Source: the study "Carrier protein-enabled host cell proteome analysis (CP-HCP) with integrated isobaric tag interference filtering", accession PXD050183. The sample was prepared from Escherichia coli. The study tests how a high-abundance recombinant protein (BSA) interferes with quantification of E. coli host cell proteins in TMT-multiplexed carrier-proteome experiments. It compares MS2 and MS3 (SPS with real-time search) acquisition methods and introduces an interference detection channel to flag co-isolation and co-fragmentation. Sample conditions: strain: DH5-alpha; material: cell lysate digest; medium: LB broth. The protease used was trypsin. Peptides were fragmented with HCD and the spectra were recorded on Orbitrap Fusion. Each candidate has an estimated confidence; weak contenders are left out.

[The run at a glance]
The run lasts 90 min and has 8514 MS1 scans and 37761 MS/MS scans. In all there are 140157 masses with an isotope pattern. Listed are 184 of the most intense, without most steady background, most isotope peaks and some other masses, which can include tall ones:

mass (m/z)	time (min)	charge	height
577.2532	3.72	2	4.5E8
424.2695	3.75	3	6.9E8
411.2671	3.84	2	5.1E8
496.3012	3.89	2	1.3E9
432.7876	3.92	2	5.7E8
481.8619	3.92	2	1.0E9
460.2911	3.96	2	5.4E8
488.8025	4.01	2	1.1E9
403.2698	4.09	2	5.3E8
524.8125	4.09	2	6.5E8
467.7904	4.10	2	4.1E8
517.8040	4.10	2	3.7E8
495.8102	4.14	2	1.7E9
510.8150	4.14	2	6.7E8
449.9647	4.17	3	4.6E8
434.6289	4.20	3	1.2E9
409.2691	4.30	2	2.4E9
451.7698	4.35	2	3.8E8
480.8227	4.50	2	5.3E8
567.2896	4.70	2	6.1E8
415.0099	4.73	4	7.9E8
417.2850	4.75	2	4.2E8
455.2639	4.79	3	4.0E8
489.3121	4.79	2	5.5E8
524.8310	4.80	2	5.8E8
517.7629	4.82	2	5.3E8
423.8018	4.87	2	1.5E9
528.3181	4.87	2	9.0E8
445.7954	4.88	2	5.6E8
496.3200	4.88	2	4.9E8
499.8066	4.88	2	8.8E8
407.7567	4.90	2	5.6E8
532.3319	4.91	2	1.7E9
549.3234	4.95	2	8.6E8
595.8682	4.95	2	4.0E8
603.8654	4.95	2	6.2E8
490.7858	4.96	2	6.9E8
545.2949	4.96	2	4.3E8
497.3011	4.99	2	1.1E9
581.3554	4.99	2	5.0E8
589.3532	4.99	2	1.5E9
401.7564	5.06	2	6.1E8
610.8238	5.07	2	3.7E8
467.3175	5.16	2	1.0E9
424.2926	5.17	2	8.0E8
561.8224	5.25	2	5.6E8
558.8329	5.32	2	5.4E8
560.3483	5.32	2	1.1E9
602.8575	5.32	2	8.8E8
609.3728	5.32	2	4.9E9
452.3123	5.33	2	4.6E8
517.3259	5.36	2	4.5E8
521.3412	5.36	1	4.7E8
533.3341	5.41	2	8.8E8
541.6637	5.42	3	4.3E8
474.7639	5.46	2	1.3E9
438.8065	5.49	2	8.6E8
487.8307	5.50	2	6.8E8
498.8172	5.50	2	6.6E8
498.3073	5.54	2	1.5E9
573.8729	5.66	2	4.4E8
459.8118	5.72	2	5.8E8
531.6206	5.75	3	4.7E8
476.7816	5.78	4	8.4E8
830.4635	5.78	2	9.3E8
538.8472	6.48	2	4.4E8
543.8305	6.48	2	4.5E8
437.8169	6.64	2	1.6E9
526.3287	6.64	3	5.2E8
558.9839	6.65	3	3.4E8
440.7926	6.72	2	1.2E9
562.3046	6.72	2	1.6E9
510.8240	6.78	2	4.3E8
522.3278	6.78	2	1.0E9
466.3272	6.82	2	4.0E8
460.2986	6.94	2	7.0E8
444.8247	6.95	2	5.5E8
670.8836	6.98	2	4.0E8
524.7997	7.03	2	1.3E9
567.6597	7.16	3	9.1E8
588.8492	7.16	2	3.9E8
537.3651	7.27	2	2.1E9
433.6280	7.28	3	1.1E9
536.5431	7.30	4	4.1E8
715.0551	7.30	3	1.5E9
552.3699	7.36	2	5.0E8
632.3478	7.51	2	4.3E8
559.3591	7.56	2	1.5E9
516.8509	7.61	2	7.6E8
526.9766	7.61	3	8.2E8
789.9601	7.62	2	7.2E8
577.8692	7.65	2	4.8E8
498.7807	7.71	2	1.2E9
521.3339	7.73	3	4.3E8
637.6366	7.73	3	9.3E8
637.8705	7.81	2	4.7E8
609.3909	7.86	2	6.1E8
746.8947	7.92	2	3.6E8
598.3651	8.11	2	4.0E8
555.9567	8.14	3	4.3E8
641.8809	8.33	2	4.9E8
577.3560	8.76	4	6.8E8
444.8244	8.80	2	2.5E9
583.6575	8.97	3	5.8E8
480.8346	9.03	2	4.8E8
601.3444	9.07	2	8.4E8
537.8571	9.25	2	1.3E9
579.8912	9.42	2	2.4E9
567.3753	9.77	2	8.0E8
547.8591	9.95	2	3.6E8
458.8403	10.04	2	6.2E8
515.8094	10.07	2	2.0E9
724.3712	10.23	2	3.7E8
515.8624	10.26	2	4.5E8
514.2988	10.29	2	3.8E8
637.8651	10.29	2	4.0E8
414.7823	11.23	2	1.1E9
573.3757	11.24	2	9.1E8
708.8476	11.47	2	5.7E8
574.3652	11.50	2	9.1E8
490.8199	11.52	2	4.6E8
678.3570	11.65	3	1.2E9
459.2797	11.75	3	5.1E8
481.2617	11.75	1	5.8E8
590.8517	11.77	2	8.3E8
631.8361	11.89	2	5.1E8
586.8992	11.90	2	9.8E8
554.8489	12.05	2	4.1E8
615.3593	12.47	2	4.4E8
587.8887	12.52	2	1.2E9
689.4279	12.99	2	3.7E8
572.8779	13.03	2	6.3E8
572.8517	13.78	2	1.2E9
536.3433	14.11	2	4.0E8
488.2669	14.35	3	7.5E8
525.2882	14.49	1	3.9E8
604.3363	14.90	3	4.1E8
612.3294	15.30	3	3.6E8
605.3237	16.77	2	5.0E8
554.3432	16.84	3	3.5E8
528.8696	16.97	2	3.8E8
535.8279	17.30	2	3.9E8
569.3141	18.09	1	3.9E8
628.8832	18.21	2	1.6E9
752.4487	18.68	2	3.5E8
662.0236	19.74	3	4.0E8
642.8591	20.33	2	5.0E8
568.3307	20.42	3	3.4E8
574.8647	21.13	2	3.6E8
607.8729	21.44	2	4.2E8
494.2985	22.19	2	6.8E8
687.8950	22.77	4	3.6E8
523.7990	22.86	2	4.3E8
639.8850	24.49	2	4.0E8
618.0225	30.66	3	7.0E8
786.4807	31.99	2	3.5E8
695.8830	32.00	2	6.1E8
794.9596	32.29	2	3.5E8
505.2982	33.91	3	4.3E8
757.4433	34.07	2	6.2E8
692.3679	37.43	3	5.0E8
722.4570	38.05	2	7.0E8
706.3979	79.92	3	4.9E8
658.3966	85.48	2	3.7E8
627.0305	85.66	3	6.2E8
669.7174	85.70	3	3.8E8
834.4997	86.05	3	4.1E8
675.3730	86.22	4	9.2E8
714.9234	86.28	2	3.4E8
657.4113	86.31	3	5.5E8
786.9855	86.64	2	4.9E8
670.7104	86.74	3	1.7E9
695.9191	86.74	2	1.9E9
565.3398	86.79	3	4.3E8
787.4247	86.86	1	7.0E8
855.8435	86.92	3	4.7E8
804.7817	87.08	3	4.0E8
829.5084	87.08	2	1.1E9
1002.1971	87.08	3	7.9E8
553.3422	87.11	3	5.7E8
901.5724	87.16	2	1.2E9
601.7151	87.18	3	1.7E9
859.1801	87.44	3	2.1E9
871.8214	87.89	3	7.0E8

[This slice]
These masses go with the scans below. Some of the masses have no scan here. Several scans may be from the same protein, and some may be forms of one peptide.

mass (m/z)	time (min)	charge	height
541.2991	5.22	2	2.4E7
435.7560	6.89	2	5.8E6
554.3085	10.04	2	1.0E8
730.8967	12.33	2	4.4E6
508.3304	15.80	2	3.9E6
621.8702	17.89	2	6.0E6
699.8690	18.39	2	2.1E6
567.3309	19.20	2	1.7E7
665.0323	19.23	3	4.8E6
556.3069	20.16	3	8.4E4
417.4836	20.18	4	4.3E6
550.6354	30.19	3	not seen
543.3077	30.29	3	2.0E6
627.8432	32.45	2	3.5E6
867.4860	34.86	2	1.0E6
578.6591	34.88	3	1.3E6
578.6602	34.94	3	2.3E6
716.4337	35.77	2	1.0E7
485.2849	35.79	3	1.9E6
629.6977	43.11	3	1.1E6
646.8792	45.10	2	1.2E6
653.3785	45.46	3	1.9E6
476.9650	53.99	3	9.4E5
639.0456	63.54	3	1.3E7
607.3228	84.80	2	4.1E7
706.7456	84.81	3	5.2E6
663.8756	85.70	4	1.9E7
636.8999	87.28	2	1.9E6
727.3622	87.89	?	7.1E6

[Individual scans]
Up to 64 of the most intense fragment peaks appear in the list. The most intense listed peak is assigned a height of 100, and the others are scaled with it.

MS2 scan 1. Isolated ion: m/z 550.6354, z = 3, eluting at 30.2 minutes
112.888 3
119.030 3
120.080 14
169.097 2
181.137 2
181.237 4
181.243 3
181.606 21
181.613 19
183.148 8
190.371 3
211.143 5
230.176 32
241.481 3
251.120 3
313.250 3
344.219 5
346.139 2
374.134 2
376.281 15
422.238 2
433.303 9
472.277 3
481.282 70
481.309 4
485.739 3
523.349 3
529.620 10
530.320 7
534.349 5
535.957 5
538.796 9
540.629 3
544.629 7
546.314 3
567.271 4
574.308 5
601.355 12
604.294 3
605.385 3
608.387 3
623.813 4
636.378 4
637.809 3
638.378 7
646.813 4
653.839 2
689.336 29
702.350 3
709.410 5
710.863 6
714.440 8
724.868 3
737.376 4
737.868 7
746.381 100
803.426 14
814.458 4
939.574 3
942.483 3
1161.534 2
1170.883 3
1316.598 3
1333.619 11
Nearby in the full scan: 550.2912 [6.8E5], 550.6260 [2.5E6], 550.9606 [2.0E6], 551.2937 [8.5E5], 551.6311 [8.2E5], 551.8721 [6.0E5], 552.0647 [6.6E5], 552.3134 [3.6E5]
Proposed sequence: unidentified

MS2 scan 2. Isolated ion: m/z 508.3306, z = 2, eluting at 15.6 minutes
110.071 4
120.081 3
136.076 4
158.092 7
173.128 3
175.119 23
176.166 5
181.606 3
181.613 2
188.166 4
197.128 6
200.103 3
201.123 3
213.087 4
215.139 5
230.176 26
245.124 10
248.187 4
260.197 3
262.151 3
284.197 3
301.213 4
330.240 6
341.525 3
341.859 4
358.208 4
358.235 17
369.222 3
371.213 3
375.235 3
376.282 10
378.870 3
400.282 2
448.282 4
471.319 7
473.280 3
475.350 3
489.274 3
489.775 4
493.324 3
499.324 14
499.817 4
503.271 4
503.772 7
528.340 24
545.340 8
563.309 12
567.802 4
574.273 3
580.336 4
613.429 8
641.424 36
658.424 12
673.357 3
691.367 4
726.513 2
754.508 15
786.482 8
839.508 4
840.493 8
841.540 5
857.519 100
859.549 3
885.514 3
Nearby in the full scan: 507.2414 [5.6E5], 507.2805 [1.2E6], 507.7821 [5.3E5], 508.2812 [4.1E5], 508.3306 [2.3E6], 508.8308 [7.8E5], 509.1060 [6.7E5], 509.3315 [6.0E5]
Proposed sequence: [+229.1629]-QLGLLSR
Posterior probability: 98%
Source protein: Uronate isomerase (uxaC, P0A8G3)
Fragment ions:
- y1-NH3, 158.092
- y1, 175.119
- y2-NH3, 245.124
- y2, 262.151
- internal LGL, 284.197
- a1, 330.240
- y3-NH3, 358.208
- b1, 358.235
- y3, 375.235
- b2, 471.319
- precursor-H2O 2+, 499.324
- precursor-NH3 2+, 499.817
- b3, 528.340
- y5, 545.340
- a4, 613.429
- b4, 641.424
- y6, 658.424
- a5, 726.513
- b5, 754.508
- b6, 841.540

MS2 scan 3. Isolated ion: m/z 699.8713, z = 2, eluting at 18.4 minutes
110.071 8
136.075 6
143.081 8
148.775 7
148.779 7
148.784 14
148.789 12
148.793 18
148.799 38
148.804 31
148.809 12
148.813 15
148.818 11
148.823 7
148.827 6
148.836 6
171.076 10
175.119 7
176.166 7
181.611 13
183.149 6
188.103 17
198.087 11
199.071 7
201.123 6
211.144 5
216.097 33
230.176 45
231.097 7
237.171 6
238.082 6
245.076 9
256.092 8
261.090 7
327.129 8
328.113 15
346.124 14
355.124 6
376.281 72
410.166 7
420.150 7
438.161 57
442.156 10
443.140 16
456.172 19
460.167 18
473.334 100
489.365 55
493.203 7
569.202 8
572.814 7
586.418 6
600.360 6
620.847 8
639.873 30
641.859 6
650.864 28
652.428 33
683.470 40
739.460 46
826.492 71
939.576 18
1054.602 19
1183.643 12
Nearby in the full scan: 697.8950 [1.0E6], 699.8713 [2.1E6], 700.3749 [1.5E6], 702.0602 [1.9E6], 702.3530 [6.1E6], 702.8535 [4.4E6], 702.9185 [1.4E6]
Proposed sequence: NTEDLSSYLK[+229.1629]
Posterior probability: 99%
Source protein: Carbamoyl phosphate synthase small chain (carA, P0A6F2)
Fragment ions:
- imm(Y), 136.075
- a2, 188.103
- b2-H2O, 198.087
- b2-NH3, 199.071
- internal LS, 201.123
- b2, 216.097
- internal TE, 231.097
- internal ED, 245.076
- b3-H2O, 327.129
- b3-NH3, 328.113
- internal TED, 346.124
- y1, 376.281
- b4-H2O, 442.156
- b4-NH3, 443.140
- b4, 460.167
- y2, 489.365
- y3, 652.428
- y4, 739.460
- y5, 826.492
- y6, 939.576
- y7, 1054.602
- y8, 1183.643

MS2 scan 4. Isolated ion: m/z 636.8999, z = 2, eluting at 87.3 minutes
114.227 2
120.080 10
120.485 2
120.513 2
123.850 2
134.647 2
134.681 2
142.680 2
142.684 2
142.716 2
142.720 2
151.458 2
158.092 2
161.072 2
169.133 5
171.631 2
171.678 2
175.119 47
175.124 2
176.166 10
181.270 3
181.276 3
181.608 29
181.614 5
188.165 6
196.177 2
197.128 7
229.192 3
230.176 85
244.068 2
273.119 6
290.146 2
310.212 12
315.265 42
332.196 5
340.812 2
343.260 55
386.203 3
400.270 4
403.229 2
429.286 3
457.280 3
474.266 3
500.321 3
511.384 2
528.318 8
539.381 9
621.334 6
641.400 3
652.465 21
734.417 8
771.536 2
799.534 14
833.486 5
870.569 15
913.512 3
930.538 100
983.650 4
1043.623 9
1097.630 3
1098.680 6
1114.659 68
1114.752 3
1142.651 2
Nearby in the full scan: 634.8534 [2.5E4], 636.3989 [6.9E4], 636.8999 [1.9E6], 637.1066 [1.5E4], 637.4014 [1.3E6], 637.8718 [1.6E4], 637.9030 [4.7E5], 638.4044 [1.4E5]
Proposed sequence: [+229.1629]-LPVLFAIDR
Posterior probability: 99%
Source protein: 1-deoxy-D-xylulose-5-phosphate synthase (dxs, Q8XE76)
Fragment ions:
- imm(F), 120.080
- y1-NH3, 158.092
- internal PV-CO, 169.133
- y1, 175.119
- internal PV, 197.128
- y2-NH3, 273.119
- y2, 290.146
- internal PVL, 310.212
- a1, 315.265
- internal LFA, 332.196
- b1, 343.260
- y3-NH3, 386.203
- y3, 403.229
- internal PVLF, 457.280
- y4, 474.266
- a3, 511.384
- internal PVLFA, 528.318
- b3, 539.381
- y5, 621.334
- internal PVLFAI, 641.400
- b4, 652.465
- y6, 734.417
- a5, 771.536
- b5, 799.534
- y7, 833.486
- b6, 870.569
- y8-NH3, 913.512
- y8, 930.538
- b7, 983.650
- b8, 1098.680

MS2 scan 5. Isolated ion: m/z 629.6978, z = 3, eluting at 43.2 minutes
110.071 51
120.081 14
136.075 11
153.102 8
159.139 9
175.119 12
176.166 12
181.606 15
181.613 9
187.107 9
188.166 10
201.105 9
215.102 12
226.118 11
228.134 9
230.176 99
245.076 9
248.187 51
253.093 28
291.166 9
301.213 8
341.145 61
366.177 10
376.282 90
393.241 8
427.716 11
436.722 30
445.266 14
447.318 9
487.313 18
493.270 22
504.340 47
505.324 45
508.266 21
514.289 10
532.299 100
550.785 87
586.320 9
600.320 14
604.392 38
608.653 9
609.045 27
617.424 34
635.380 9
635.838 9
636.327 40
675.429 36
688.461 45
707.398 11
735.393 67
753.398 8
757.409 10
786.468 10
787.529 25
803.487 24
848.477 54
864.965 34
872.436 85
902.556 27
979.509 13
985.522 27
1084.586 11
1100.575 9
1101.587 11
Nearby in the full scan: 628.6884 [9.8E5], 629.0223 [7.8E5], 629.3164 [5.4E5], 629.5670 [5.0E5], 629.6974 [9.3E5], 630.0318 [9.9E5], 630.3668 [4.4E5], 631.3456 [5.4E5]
Proposed sequence: [+229.1629]-YDQVLHDVAIQK[+229.1629]
Posterior probability: 99%
Source protein: 1-deoxy-D-xylulose-5-phosphate synthase (dxs, Q8XE76)
Fragment ions:
- imm(H), 110.071
- imm(Y), 136.075
- internal DV-CO, 187.107
- internal DV, 215.102
- internal QV, 228.134
- internal HD, 253.093
- internal LHD, 366.177
- y1, 376.282
- b1, 393.241
- y2-NH3, 487.313
- b6 2+, 493.270
- y2, 504.340
- b2, 508.266
- b7 2+, 550.785
- b8 2+, 600.320
- y3, 617.424
- b9 2+, 635.838
- b3, 636.327
- y4, 688.461
- a4, 707.398
- b4, 735.393
- y5, 787.529
- b5, 848.477
- y6, 902.556
- b6, 985.522
- b7, 1100.575
- b7 isotope, 1101.587

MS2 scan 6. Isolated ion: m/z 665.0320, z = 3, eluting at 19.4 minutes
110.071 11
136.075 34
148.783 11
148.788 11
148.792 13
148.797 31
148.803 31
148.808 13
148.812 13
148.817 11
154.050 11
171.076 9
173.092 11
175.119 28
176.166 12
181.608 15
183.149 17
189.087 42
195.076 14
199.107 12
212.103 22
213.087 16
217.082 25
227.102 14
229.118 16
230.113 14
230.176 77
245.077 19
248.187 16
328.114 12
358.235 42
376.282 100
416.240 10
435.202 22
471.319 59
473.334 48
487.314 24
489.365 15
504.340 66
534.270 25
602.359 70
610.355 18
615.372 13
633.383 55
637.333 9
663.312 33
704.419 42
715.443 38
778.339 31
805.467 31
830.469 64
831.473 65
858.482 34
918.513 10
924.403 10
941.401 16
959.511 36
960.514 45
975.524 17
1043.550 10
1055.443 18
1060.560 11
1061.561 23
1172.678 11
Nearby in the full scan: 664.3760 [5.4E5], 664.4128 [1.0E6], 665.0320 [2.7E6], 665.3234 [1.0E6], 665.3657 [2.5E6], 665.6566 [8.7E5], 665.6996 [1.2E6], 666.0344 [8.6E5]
Proposed sequence: [+229.1629]-QLMLDETQTAEQK[+229.1629]
Posterior probability: 99%
Source protein: HTH-type transcriptional regulator YjdC (yjdC, P0ACU7)
Fragment ions:
- b1, 358.235
- y1, 376.282
- b2, 471.319
- y2-NH3, 487.314
- y2, 504.340
- b3, 602.359
- y3-H2O, 615.372
- y3, 633.383
- y4, 704.419
- b4, 715.443
- y5, 805.467
- b5, 830.469
- b5 isotope, 831.473
- b6, 959.511
- b7-NH3, 1043.550
- b7, 1060.560

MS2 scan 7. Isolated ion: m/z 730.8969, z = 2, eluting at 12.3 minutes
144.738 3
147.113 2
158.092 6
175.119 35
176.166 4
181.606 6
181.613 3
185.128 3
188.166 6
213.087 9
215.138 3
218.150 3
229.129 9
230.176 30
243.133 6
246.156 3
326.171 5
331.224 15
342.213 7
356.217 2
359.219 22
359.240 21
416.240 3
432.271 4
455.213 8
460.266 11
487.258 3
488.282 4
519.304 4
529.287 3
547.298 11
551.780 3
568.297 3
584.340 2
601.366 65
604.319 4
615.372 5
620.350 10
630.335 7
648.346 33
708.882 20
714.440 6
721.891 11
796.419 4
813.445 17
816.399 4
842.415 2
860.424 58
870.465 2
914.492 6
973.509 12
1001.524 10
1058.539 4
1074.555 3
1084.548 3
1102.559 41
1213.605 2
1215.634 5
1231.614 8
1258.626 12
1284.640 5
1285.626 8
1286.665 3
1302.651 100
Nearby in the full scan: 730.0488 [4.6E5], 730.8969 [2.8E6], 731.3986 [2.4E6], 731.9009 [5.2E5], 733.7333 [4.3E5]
Proposed sequence: unassigned

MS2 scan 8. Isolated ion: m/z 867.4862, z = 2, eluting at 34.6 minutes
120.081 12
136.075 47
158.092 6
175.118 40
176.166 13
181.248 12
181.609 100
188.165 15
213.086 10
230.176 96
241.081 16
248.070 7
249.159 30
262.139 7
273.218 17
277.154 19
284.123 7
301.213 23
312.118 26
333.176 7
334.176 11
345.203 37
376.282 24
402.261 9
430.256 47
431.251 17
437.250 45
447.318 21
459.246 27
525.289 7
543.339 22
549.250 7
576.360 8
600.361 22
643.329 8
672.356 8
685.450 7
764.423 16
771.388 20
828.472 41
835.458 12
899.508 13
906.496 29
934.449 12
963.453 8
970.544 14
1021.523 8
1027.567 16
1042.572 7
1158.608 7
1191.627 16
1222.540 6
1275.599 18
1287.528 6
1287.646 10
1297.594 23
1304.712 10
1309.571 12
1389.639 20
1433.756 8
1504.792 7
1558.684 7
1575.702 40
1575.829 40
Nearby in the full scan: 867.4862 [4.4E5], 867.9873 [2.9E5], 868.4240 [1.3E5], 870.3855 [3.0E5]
Proposed sequence: [+229.1629]-AELGLDAAGMEAK[+229.1629]
Posterior probability: 99%
Source protein: 1-deoxy-D-xylulose-5-phosphate synthase (dxs, Q8XE76)
Fragment ions:
- a1, 273.218
- b1, 301.213
- y1, 376.282
- a2, 402.261
- b2, 430.256
- y2, 447.318
- b3, 543.339
- y3, 576.360
- b4, 600.361
- y5, 764.423
- b6, 828.472
- y6, 835.458
- b7, 899.508
- y7, 906.496
- b8, 970.544
- y8, 1021.523
- b9, 1027.567
- b10, 1158.608
- y10, 1191.627
- b11, 1287.646
- y11, 1304.712
- y12, 1433.756

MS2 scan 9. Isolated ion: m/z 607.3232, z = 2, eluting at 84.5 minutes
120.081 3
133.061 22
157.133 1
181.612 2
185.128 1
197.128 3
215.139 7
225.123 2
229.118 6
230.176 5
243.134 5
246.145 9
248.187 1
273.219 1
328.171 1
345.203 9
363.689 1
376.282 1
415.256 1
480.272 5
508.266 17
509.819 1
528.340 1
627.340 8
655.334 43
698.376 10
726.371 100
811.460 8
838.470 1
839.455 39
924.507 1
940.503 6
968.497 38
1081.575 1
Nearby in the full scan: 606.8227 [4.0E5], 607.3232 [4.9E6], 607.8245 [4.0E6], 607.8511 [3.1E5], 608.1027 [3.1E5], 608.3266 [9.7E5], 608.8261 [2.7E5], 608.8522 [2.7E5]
Proposed sequence: [+229.1629]-DYFAIELN
Posterior probability: 99%
Source protein: Uronate isomerase (uxaC, P0A8G3)
Fragment ions:
- imm(F), 120.081
- y1, 133.061
- internal AI-CO, 157.133
- internal AI, 185.128
- internal IE-CO, 215.139
- internal IE-H2O, 225.123
- y2-NH3, 229.118
- internal IE, 243.134
- y2, 246.145
- b1, 345.203
- a2, 480.272
- b2, 508.266
- a3, 627.340
- b3, 655.334
- a4, 698.376
- b4, 726.371
- a5, 811.460
- b5, 839.455
- a6, 940.503
- b6, 968.497
- b7, 1081.575

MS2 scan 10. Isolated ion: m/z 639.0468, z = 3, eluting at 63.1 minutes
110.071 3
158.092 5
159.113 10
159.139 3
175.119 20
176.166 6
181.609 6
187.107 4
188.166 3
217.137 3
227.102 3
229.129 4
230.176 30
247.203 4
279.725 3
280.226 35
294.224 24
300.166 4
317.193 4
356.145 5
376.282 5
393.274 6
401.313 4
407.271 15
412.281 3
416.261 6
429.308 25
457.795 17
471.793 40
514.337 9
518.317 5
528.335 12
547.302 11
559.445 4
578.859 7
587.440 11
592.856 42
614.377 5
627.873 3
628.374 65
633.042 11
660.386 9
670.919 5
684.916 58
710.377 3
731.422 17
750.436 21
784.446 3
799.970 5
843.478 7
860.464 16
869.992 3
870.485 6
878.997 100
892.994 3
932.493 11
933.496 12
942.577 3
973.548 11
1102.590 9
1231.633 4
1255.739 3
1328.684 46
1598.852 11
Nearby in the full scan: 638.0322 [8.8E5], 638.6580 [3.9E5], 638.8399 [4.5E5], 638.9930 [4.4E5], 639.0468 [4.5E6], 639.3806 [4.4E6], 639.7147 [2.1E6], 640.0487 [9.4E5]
Proposed sequence: [+229.1629]-K[+229.1629]PEEIEALMVAAR
Posterior probability: 99%
Source protein: Xaa-Pro aminopeptidase (pepP, P15034)
Fragment ions:
- y1-NH3, 158.092
- y1, 175.119
- internal PE, 227.102
- y2-NH3, 229.129
- y3-NH3, 300.166
- y3, 317.193
- internal PEE, 356.145
- y4, 416.261
- b4 2+, 471.793
- b5 2+, 528.335
- y5, 547.302
- b6 2+, 592.856
- b7 2+, 628.374
- precursor-H2O 3+, 633.042
- y6, 660.386
- b8 2+, 684.916
- y7, 731.422
- b9 2+, 750.436
- b10 2+, 799.970
- y8, 860.464
- b4, 942.577
- y9, 973.548
- y10, 1102.590
- y11, 1231.633
- b7, 1255.739
- y12, 1328.684

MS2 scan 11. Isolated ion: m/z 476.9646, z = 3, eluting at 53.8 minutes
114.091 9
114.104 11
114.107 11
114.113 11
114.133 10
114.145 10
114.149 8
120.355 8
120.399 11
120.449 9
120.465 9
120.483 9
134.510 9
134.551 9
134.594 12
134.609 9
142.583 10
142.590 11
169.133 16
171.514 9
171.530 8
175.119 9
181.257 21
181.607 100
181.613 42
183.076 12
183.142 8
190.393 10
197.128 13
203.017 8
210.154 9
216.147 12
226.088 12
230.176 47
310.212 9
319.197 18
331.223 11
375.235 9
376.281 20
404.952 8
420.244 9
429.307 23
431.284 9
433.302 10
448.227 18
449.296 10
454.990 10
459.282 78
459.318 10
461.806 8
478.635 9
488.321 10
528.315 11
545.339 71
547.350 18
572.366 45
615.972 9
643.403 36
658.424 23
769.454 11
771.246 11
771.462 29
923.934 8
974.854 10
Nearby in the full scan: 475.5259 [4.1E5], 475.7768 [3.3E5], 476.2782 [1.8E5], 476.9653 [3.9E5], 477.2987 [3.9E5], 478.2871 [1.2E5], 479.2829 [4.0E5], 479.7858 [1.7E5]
Relative to scan 2, the neutral mass is about 413.23 Da heavier. Shared peaks include that scan's y1, y3, y5 and y6. Shifted by that mass: scan 2's b1 to 771.462 (b5 here).
Proposed sequence: [+229.1629]-TQLAQLGLLSR
Posterior probability: 99%
Source protein: Uronate isomerase (uxaC, P0A8G3)
Fragment ions:
- y1, 175.119
- b1, 331.223
- y3, 375.235
- a2, 431.284
- b2, 459.282
- y4, 488.321
- y5-NH3, 528.315
- y5, 545.339
- b3, 572.366
- b4, 643.403
- y6, 658.424
- y7-NH3, 769.454
- b5, 771.462

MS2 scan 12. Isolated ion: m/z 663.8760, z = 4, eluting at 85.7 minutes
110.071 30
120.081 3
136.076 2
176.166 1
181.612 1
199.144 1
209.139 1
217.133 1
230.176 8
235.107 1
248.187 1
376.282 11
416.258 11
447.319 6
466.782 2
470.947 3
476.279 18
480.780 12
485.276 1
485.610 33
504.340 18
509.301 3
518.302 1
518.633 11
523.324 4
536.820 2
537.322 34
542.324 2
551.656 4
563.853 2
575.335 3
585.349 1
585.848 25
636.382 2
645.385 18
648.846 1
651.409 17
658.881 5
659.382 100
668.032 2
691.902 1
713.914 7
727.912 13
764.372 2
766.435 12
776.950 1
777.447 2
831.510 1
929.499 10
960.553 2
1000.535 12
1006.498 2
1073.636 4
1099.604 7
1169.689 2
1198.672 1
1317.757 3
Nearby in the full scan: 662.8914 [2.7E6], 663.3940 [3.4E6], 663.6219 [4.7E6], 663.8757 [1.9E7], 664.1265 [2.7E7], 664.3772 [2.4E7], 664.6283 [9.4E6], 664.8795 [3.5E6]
Proposed sequence: [+229.1629]-K[+229.1629]EDELPFHVVAYDFGAK[+229.1629]
Posterior probability: 99%
Source protein: Carbamoyl phosphate synthase small chain (carA, P0A6F2)
Fragment ions:
- imm(H), 110.071
- imm(F), 120.081
- imm(Y), 136.076
- internal VV, 199.144
- y1, 376.282
- b3 2+, 416.258
- y2, 447.319
- b4 2+, 480.780
- b8 3+, 485.610
- y3, 504.340
- b9 3+, 518.633
- b5 2+, 537.322
- b10 3+, 551.656
- b11 3+, 575.335
- b6 2+, 585.848
- y4, 651.409
- b7 2+, 659.382
- b13 3+, 668.032
- b8 2+, 727.912
- y5, 766.435
- b9 2+, 777.447
- b3, 831.510
- y6, 929.499
- b4, 960.553
- y7, 1000.535
- b5, 1073.636
- y8, 1099.604
- y9, 1198.672
- b7, 1317.757

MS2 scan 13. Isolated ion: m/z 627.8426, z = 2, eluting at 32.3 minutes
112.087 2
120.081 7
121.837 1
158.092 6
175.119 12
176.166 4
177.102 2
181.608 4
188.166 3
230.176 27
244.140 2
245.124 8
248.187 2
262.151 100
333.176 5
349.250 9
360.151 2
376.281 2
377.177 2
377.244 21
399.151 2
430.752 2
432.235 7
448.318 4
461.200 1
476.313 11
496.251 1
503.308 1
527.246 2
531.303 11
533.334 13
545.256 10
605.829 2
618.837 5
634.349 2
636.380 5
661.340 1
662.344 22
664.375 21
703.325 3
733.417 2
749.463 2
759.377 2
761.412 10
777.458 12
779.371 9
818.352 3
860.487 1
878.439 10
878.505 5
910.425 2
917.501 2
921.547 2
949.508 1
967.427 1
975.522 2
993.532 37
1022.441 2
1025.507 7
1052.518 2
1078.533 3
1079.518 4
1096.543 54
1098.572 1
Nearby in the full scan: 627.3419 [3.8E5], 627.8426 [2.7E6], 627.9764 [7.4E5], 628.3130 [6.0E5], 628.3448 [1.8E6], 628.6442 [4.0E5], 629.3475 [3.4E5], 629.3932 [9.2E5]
Proposed sequence: [+229.1629]-FVGMLTDSR
Posterior probability: 99%
Source protein: Uronate isomerase (uxaC, P0A8G3)
Fragment ions:
- imm(R-NH3), 112.087
- imm(F), 120.081
- y1-NH3, 158.092
- y1, 175.119
- y2-H2O, 244.140
- y2-NH3, 245.124
- y2, 262.151
- a1, 349.250
- y3-NH3, 360.151
- y3, 377.177
- b1, 377.244
- a2, 448.318
- y4-NH3, 461.200
- b2, 476.313
- b3, 533.334
- precursor-H2O 2+, 618.837
- a4, 636.380
- b4, 664.375
- a5, 749.463
- b5, 777.458
- y7, 779.371
- b6-H2O, 860.487
- y8, 878.439
- b6, 878.505
- b7-H2O, 975.522
- b7, 993.532

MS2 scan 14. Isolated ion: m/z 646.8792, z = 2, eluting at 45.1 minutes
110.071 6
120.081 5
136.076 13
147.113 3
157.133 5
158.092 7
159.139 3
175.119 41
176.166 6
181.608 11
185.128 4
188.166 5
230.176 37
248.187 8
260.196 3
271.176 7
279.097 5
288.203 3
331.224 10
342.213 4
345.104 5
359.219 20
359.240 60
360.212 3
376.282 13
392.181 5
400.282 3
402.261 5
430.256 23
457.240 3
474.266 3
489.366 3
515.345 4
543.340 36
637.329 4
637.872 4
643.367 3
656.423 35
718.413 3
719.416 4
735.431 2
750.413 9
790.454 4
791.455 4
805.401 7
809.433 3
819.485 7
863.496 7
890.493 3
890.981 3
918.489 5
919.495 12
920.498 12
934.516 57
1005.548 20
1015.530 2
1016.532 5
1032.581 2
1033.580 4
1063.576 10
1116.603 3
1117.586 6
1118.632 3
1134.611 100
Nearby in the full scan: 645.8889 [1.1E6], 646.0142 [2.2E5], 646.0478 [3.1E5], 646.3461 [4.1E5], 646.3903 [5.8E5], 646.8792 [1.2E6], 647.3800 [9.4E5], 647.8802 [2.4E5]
Proposed sequence: [+229.1629]-EAILYDALR
Posterior probability: 99%
Source protein: HTH-type transcriptional regulator YjdC (yjdC, P0ACU7)
Fragment ions:
- imm(Y), 136.076
- internal AI-CO, 157.133
- y1-NH3, 158.092
- y1, 175.119
- internal AI, 185.128
- y2-NH3, 271.176
- internal YD, 279.097
- y2, 288.203
- a1, 331.224
- y3-NH3, 342.213
- b1, 359.219
- y3, 359.240
- internal LYD, 392.181
- a2, 402.261
- b2, 430.256
- y4-NH3, 457.240
- y4, 474.266
- a3, 515.345
- b3, 543.340
- y5, 637.329
- precursor-H2O 2+, 637.872
- b4, 656.423
- y6, 750.413
- b5, 819.485
- y7, 863.496
- b6, 934.516
- b7, 1005.548
- b8, 1118.632

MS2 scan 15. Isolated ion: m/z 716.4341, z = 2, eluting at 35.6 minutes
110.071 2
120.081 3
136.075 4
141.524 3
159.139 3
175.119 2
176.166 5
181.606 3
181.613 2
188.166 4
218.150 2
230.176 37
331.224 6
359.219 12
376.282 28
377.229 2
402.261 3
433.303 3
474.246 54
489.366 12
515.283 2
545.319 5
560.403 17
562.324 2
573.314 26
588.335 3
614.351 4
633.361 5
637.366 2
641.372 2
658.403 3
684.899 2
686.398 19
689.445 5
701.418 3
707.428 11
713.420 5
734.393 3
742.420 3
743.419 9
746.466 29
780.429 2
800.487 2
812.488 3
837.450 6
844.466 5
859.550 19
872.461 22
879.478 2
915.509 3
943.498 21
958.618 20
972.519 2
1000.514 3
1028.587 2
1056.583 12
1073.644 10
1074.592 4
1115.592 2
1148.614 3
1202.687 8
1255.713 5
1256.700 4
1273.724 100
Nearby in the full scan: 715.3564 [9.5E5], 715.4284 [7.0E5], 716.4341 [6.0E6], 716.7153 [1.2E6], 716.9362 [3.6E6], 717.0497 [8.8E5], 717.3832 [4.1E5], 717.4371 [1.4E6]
Proposed sequence: [+229.1629]-EDVLGEALK[+229.1629]
Posterior probability: 99%
Source protein: HTH-type transcriptional regulator YjdC (yjdC, P0ACU7)
Fragment ions:
- a1, 331.224
- b1, 359.219
- y1, 376.282
- b2, 474.246
- y2, 489.366
- a3, 545.319
- y3, 560.403
- b3, 573.314
- a4, 658.403
- b4, 686.398
- y4, 689.445
- precursor-H2O 2+, 707.428
- b5, 743.419
- y5, 746.466
- a6, 844.466
- y6, 859.550
- b6, 872.461
- a7, 915.509
- b7, 943.498
- y7, 958.618
- a8, 1028.587
- b8, 1056.583
- y8, 1073.644

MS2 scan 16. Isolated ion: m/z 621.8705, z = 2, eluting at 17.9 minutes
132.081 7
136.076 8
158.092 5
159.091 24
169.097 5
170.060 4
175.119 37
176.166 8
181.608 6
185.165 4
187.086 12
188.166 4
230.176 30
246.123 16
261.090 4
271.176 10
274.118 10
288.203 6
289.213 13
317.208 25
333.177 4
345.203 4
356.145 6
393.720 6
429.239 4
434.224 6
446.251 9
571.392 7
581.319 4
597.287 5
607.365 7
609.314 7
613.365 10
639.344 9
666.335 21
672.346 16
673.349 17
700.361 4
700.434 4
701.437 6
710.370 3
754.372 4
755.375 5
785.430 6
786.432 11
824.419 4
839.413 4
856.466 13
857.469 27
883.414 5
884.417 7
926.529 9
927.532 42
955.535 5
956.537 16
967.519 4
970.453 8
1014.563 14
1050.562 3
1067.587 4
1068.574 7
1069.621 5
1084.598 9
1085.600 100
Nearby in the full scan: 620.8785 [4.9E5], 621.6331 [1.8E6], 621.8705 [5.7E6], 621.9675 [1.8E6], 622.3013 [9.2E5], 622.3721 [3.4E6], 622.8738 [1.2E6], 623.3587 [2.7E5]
Proposed sequence: [+229.1629]-SPEEIAVLR
Posterior probability: 99%
Source protein: Xaa-Pro aminopeptidase (pepP, P15034)
Fragment ions:
- y1-NH3, 158.092
- y1, 175.119
- y2-NH3, 271.176
- y2, 288.203
- b1, 317.208
- internal PEE, 356.145
- y5, 571.392
- precursor-NH3 2+, 613.365
- b4, 672.346
- y6, 700.434
- b5, 785.430
- b6, 856.466
- y8, 926.529
- a7, 927.532
- b7, 955.535

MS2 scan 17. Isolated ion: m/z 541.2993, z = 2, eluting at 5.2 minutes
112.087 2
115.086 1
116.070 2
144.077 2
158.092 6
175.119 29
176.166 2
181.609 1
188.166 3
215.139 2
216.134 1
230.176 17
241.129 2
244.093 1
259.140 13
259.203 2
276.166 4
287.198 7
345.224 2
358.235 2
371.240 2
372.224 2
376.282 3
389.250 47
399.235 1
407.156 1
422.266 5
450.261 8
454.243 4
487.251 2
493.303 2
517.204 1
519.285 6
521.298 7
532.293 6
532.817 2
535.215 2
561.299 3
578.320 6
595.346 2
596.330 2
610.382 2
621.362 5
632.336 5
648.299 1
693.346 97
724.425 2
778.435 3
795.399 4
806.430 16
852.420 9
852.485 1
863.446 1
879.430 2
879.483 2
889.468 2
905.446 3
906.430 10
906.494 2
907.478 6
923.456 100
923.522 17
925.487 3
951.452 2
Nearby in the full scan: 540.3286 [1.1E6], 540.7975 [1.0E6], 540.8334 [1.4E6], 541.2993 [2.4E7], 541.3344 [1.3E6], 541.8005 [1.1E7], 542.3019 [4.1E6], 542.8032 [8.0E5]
Proposed sequence: [+229.1629]-GYAGDITR
Posterior probability: 99%
Source protein: Xaa-Pro aminopeptidase (pepP, P15034)
Fragment ions:
- imm(R-NH3), 112.087
- y1-NH3, 158.092
- y1, 175.119
- internal IT, 215.139
- internal AGD, 244.093
- y2-NH3, 259.140
- y2, 276.166
- y3-H2O, 371.240
- y3-NH3, 372.224
- y3, 389.250
- internal YAGD, 407.156
- a2, 422.266
- b2, 450.261
- y4-NH3, 487.251
- a3, 493.303
- b3, 521.298
- precursor-H2O 2+, 532.293
- y5, 561.299
- b4, 578.320
- y6, 632.336
- b5, 693.346
- a6, 778.435
- y7, 795.399
- b6, 806.430
- a7, 879.483
- b7-H2O, 889.468
- b7, 907.478

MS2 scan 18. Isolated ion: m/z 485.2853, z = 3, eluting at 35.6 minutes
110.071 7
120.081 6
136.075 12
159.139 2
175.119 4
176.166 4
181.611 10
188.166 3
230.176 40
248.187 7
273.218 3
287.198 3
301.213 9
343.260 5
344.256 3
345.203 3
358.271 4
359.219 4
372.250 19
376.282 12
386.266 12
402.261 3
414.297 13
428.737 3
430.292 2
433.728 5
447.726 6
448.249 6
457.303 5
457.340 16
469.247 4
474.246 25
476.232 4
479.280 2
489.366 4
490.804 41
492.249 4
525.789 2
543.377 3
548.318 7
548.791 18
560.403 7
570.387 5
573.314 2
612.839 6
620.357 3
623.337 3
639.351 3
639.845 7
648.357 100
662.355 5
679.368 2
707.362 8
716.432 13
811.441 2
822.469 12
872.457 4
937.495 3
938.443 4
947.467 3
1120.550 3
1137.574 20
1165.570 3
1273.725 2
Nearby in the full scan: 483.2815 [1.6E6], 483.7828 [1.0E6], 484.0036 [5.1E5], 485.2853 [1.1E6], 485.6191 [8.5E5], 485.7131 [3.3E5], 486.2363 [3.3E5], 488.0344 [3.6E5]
Relative to scan 15, this peptide measures about 21.98 Da heavier. Recurring here: that scan's b1, b2, b3, y1, y2 and y3.
Proposed sequence: [+229.1629]-EDVLGEALK[+229.1629] + a sodium ion in place of a proton (+21.982 Da) (site open)
Posterior probability: 90%
Source protein: HTH-type transcriptional regulator YjdC (yjdC, P0ACU7)
Fragment ions:
- y1-H2O, 358.271
- b1, 359.219
- y1, 376.282
- b2, 474.246
- precursor-H2O 3+, 479.280
- y2, 489.366
- y7 2+, 490.804
- y3-NH3, 543.377
- y8 2+, 548.318
- y3, 560.403
- b3, 573.314
- b7-H2O, 947.467

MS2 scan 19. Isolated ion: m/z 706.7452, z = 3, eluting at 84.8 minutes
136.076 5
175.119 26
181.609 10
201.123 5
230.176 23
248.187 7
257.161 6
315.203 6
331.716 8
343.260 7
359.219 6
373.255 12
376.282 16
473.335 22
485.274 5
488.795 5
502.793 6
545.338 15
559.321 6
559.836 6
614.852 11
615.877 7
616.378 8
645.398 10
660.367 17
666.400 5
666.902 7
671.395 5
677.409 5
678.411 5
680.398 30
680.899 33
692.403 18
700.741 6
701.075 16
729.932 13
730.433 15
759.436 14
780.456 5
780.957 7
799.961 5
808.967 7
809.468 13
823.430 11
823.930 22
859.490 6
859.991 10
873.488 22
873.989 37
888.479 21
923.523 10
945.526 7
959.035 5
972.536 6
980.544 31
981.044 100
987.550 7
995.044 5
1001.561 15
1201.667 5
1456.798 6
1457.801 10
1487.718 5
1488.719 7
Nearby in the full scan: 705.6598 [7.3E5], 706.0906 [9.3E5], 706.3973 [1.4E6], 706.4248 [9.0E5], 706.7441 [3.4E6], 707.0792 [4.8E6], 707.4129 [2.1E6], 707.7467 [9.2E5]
Proposed sequence: [+229.1629]-LYRPGTSILEVTGEVVR
Posterior probability: 99%
Source protein: Xaa-Pro aminopeptidase (pepP, P15034)
Fragment ions:
- imm(Y), 136.076
- y1, 175.119
- y2-NH3, 257.161
- b3 2+, 331.716
- b1, 343.260
- y3, 373.255
- y4-NH3, 485.274
- b7 2+, 502.793
- y5, 559.321
- b9 2+, 615.877
- b9 2+ isotope, 616.378
- b3-NH3, 645.398
- y6, 660.367
- b10-H2O 2+, 671.395
- b10 2+, 680.398
- b10 2+ isotope, 680.899
- precursor-H2O 3+, 700.741
- precursor-NH3 3+, 701.075
- b11 2+, 729.932
- b11 2+ isotope, 730.433
- y7, 759.436
- b12 2+, 780.456
- b12 2+ isotope, 780.957
- b13-H2O 2+, 799.961
- b13 2+, 808.967
- b13 2+ isotope, 809.468
- b14 2+, 873.488
- b14 2+ isotope, 873.989
- y8, 888.479
- b7-NH3, 987.550
- y9, 1001.561
- y11, 1201.667
- y14, 1456.798
- y14 isotope, 1457.801

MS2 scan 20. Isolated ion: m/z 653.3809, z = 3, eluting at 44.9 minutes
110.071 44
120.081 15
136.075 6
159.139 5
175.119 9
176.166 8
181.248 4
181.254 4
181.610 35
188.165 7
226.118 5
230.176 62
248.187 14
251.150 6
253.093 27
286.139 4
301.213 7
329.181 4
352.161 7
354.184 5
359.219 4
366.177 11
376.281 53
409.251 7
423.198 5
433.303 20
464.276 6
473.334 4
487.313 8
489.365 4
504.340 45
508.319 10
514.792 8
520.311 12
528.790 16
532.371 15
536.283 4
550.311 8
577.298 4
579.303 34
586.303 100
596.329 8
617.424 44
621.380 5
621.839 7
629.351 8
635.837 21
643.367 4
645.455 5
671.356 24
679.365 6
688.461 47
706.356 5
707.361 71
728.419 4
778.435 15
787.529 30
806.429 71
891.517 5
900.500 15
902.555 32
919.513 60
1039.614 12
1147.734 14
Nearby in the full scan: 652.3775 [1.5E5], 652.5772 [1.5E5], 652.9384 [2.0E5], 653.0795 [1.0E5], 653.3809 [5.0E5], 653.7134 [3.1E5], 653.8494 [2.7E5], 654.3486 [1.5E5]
Relative to scan 5, the neutral mass is about 71.05 Da heavier. The peaks in common include scan 5's y1, y2, y3, y4, y5 and y6. Moved by the same mass, divided by the ion's charge: that scan's b2 to 579.303 (b3 here), b3 to 707.361 (b4 here), b4 to 806.429 (b5 here), b5 to 919.513 (b6 here), b6 2+ to 528.790 (b7 2+ here).
Proposed sequence: [+229.1629]-AYDQVLHDVAIQK[+229.1629]
Posterior probability: 99%
Source protein: 1-deoxy-D-xylulose-5-phosphate synthase (dxs, Q8XE76)
Fragment ions:
- imm(H), 110.071
- imm(Y), 136.075
- internal LH, 251.150
- internal HD, 253.093
- internal DVA, 286.139
- b1, 301.213
- internal HDV, 352.161
- internal LHD, 366.177
- y1, 376.281
- internal HDVA, 423.198
- b2, 464.276
- y2-NH3, 487.313
- y2, 504.340
- y7 2+, 520.311
- b7 2+, 528.790
- b8-H2O 2+, 577.298
- b3, 579.303
- b8 2+, 586.303
- y3, 617.424
- b9 2+, 635.837
- b10 2+, 671.356
- a4, 679.365
- y4, 688.461
- b4, 707.361
- a5, 778.435
- y5, 787.529
- b5, 806.429
- a6, 891.517
- y6, 902.555
- b6, 919.513
- y7, 1039.614

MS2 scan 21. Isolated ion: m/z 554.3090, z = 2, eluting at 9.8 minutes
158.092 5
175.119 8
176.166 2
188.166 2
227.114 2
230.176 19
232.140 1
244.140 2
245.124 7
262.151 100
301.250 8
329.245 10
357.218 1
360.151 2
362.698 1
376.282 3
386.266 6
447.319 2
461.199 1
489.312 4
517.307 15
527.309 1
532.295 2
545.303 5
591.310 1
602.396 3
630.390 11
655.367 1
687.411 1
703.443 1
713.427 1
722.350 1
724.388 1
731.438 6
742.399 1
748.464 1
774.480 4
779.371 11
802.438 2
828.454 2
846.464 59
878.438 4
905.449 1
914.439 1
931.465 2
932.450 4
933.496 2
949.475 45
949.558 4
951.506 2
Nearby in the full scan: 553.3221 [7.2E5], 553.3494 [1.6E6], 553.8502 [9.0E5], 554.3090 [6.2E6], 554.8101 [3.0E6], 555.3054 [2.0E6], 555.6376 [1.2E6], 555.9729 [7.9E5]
Relative to scan 13, the neutral mass is about 147.07 Da lighter. The peaks in common include scan 13's y1, y2 and y7. Shifted by that mass: scan 13's b2 to 329.245 (b1 here), b3 to 386.266 (b2 here), b4 to 517.307 (b3 here), b5 to 630.390 (b4 here), b6 to 731.438 (b5 here).
Proposed sequence: [+229.1629]-VGMLTDSR
Posterior probability: 99%
Source protein: Uronate isomerase (uxaC, P0A8G3)
Fragment ions:
- y1-NH3, 158.092
- y1, 175.119
- y2-H2O, 244.140
- y2-NH3, 245.124
- y2, 262.151
- a1, 301.250
- b1, 329.245
- y3-NH3, 360.151
- b2, 386.266
- y4-NH3, 461.199
- a3, 489.312
- b3, 517.307
- precursor-H2O 2+, 545.303
- y5, 591.310
- a4, 602.396
- b4, 630.390
- a5, 703.443
- b5-H2O, 713.427
- y6, 722.350
- b5, 731.438
- y7, 779.371
- b6-H2O, 828.454
- b6, 846.464
- b7, 933.496

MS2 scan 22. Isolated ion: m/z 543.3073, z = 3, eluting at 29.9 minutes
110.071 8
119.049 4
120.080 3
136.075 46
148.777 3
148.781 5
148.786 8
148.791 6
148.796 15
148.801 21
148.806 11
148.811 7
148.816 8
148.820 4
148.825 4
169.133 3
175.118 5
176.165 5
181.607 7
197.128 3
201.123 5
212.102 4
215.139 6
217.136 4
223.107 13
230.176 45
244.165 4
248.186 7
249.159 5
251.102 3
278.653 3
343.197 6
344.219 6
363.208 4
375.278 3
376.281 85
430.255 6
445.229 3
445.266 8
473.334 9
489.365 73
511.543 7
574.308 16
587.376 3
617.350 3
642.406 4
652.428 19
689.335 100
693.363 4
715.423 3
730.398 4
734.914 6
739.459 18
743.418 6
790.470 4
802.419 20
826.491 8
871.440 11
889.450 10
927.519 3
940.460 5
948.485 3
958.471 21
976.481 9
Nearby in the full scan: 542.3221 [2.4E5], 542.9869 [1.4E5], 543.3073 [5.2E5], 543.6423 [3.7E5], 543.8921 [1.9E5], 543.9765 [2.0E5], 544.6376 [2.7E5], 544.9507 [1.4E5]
Relative to scan 3, this peptide measures about 229.17 Da heavier. Recurring here: scan 3's y1, y2, y3, y4 and y5. Shifted by that mass: that scan's b2 to 445.266, b4 to 689.335.
Proposed sequence: [+229.1629]-NTEDLSSYLK[+229.1629]
Posterior probability: 99%
Source protein: Carbamoyl phosphate synthase small chain (carA, P0A6F2)
Fragment ions:
- imm(Y), 136.075
- internal LS, 201.123
- internal SY-CO, 223.107
- internal SY, 251.102
- b1, 344.219
- y1, 376.281
- b2, 445.266
- y2, 489.365
- b3, 574.308
- y3, 652.428
- b4, 689.335
- y4, 739.459
- b5, 802.419
- y5, 826.491
- b6-H2O, 871.440
- b6, 889.450
- a7, 948.485
- b7-H2O, 958.471
- b7, 976.481

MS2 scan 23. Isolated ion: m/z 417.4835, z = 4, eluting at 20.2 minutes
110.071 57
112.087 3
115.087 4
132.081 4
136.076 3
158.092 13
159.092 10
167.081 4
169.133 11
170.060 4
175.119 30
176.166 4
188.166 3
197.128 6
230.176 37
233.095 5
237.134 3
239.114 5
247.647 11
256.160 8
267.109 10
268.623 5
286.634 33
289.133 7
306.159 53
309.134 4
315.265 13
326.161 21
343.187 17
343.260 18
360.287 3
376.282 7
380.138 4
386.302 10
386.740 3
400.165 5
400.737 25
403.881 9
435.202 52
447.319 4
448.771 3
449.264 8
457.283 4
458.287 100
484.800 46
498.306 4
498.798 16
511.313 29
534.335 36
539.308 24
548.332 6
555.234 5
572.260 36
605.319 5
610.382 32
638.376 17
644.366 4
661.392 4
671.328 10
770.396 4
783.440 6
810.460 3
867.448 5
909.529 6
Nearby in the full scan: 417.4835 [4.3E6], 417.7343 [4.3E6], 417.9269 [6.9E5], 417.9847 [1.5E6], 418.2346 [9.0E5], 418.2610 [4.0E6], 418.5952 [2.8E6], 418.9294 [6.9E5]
Proposed sequence: [+229.1629]-IDWRPVVHEMR
Posterior probability: 99%
Source protein: Xaa-Pro aminopeptidase (pepP, P15034)
Fragment ions:
- imm(H), 110.071
- imm(R-NH3), 112.087
- y1-NH3, 158.092
- imm(W), 159.092
- internal PV-CO, 169.133
- y1, 175.119
- internal PV, 197.128
- internal VH, 237.134
- internal HE-CO, 239.114
- internal HE, 267.109
- y4 2+, 286.634
- y2-NH3, 289.133
- y2, 306.159
- internal WR, 343.187
- b4 2+, 400.737
- y9 3+, 403.881
- y3, 435.202
- b5 2+, 449.264
- b6 2+, 498.798
- internal WRPV, 539.308
- b7 2+, 548.332
- y4-NH3, 555.234
- y4, 572.260
- y9 2+, 605.319
- b3, 644.366
- y5, 671.328
- y6, 770.396
- b4-NH3, 783.440
- y7, 867.448

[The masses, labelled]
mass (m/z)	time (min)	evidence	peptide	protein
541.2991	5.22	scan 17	[+229.1629]-GYAGDITR	pepP
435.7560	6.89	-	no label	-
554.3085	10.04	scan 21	[+229.1629]-VGMLTDSR	uxaC
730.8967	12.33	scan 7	no label	-
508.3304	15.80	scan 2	[+229.1629]-QLGLLSR	uxaC
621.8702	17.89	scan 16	[+229.1629]-SPEEIAVLR	pepP
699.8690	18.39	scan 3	NTEDLSSYLK[+229.1629]	carA
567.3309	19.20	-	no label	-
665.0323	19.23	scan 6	[+229.1629]-QLMLDETQTAEQK[+229.1629]	yjdC
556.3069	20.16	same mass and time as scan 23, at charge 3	[+229.1629]-IDWRPVVHEMR	pepP
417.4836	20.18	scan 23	[+229.1629]-IDWRPVVHEMR	pepP
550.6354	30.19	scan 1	no label	-
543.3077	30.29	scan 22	[+229.1629]-NTEDLSSYLK[+229.1629]	carA
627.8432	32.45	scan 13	[+229.1629]-FVGMLTDSR	uxaC
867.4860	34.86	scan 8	[+229.1629]-AELGLDAAGMEAK[+229.1629]	dxs
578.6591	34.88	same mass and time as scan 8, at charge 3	[+229.1629]-AELGLDAAGMEAK[+229.1629]	dxs
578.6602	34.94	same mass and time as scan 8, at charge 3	[+229.1629]-AELGLDAAGMEAK[+229.1629]	dxs
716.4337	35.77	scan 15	[+229.1629]-EDVLGEALK[+229.1629]	yjdC
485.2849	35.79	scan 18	[+229.1629]-EDVLGEALK[+229.1629] with a sodium ion in place of a proton (+21.982 Da) (unlocalised)	yjdC
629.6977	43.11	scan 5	[+229.1629]-YDQVLHDVAIQK[+229.1629]	dxs
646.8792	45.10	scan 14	[+229.1629]-EAILYDALR	yjdC
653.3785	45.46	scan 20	[+229.1629]-AYDQVLHDVAIQK[+229.1629]	dxs
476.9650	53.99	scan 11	[+229.1629]-TQLAQLGLLSR	uxaC
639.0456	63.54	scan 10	[+229.1629]-K[+229.1629]PEEIEALMVAAR	pepP
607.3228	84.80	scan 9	[+229.1629]-DYFAIELN	uxaC
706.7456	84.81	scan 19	[+229.1629]-LYRPGTSILEVTGEVVR	pepP
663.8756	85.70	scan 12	[+229.1629]-K[+229.1629]EDELPFHVVAYDFGAK[+229.1629]	carA
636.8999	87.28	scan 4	[+229.1629]-LPVLFAIDR	dxs
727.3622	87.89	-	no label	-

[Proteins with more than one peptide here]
- Scans 2, 9, 11, 13 and 21: 5 peptides of Uronate isomerase (uxaC, P0A8G3). These scans cover residues 395-414 and 463-470 of its 470 residues.
- Scans 3, 12 and 22: 2 peptides of Carbamoyl phosphate synthase small chain (carA, P0A6F2). These scans cover residues 94-103 and 186-202 of its 382 residues.
- Scans 4, 5, 8 and 20: 4 peptides of 1-deoxy-D-xylulose-5-phosphate synthase (dxs, Q8XE76). These scans cover residues 399-420 and 602-614 of its 620 residues.
- Scans 6, 14, 15 and 18: 3 peptides of HTH-type transcriptional regulator YjdC (yjdC, P0ACU7). These scans cover residues 4-12, 46-54 and 66-78 of its 191 residues.
- Scans 10, 16, 17, 19 and 23: 5 peptides of Xaa-Pro aminopeptidase (pepP, P15034). These scans cover residues 164-174, 178-186, 268-275, 304-320 and 427-439 of its 441 residues.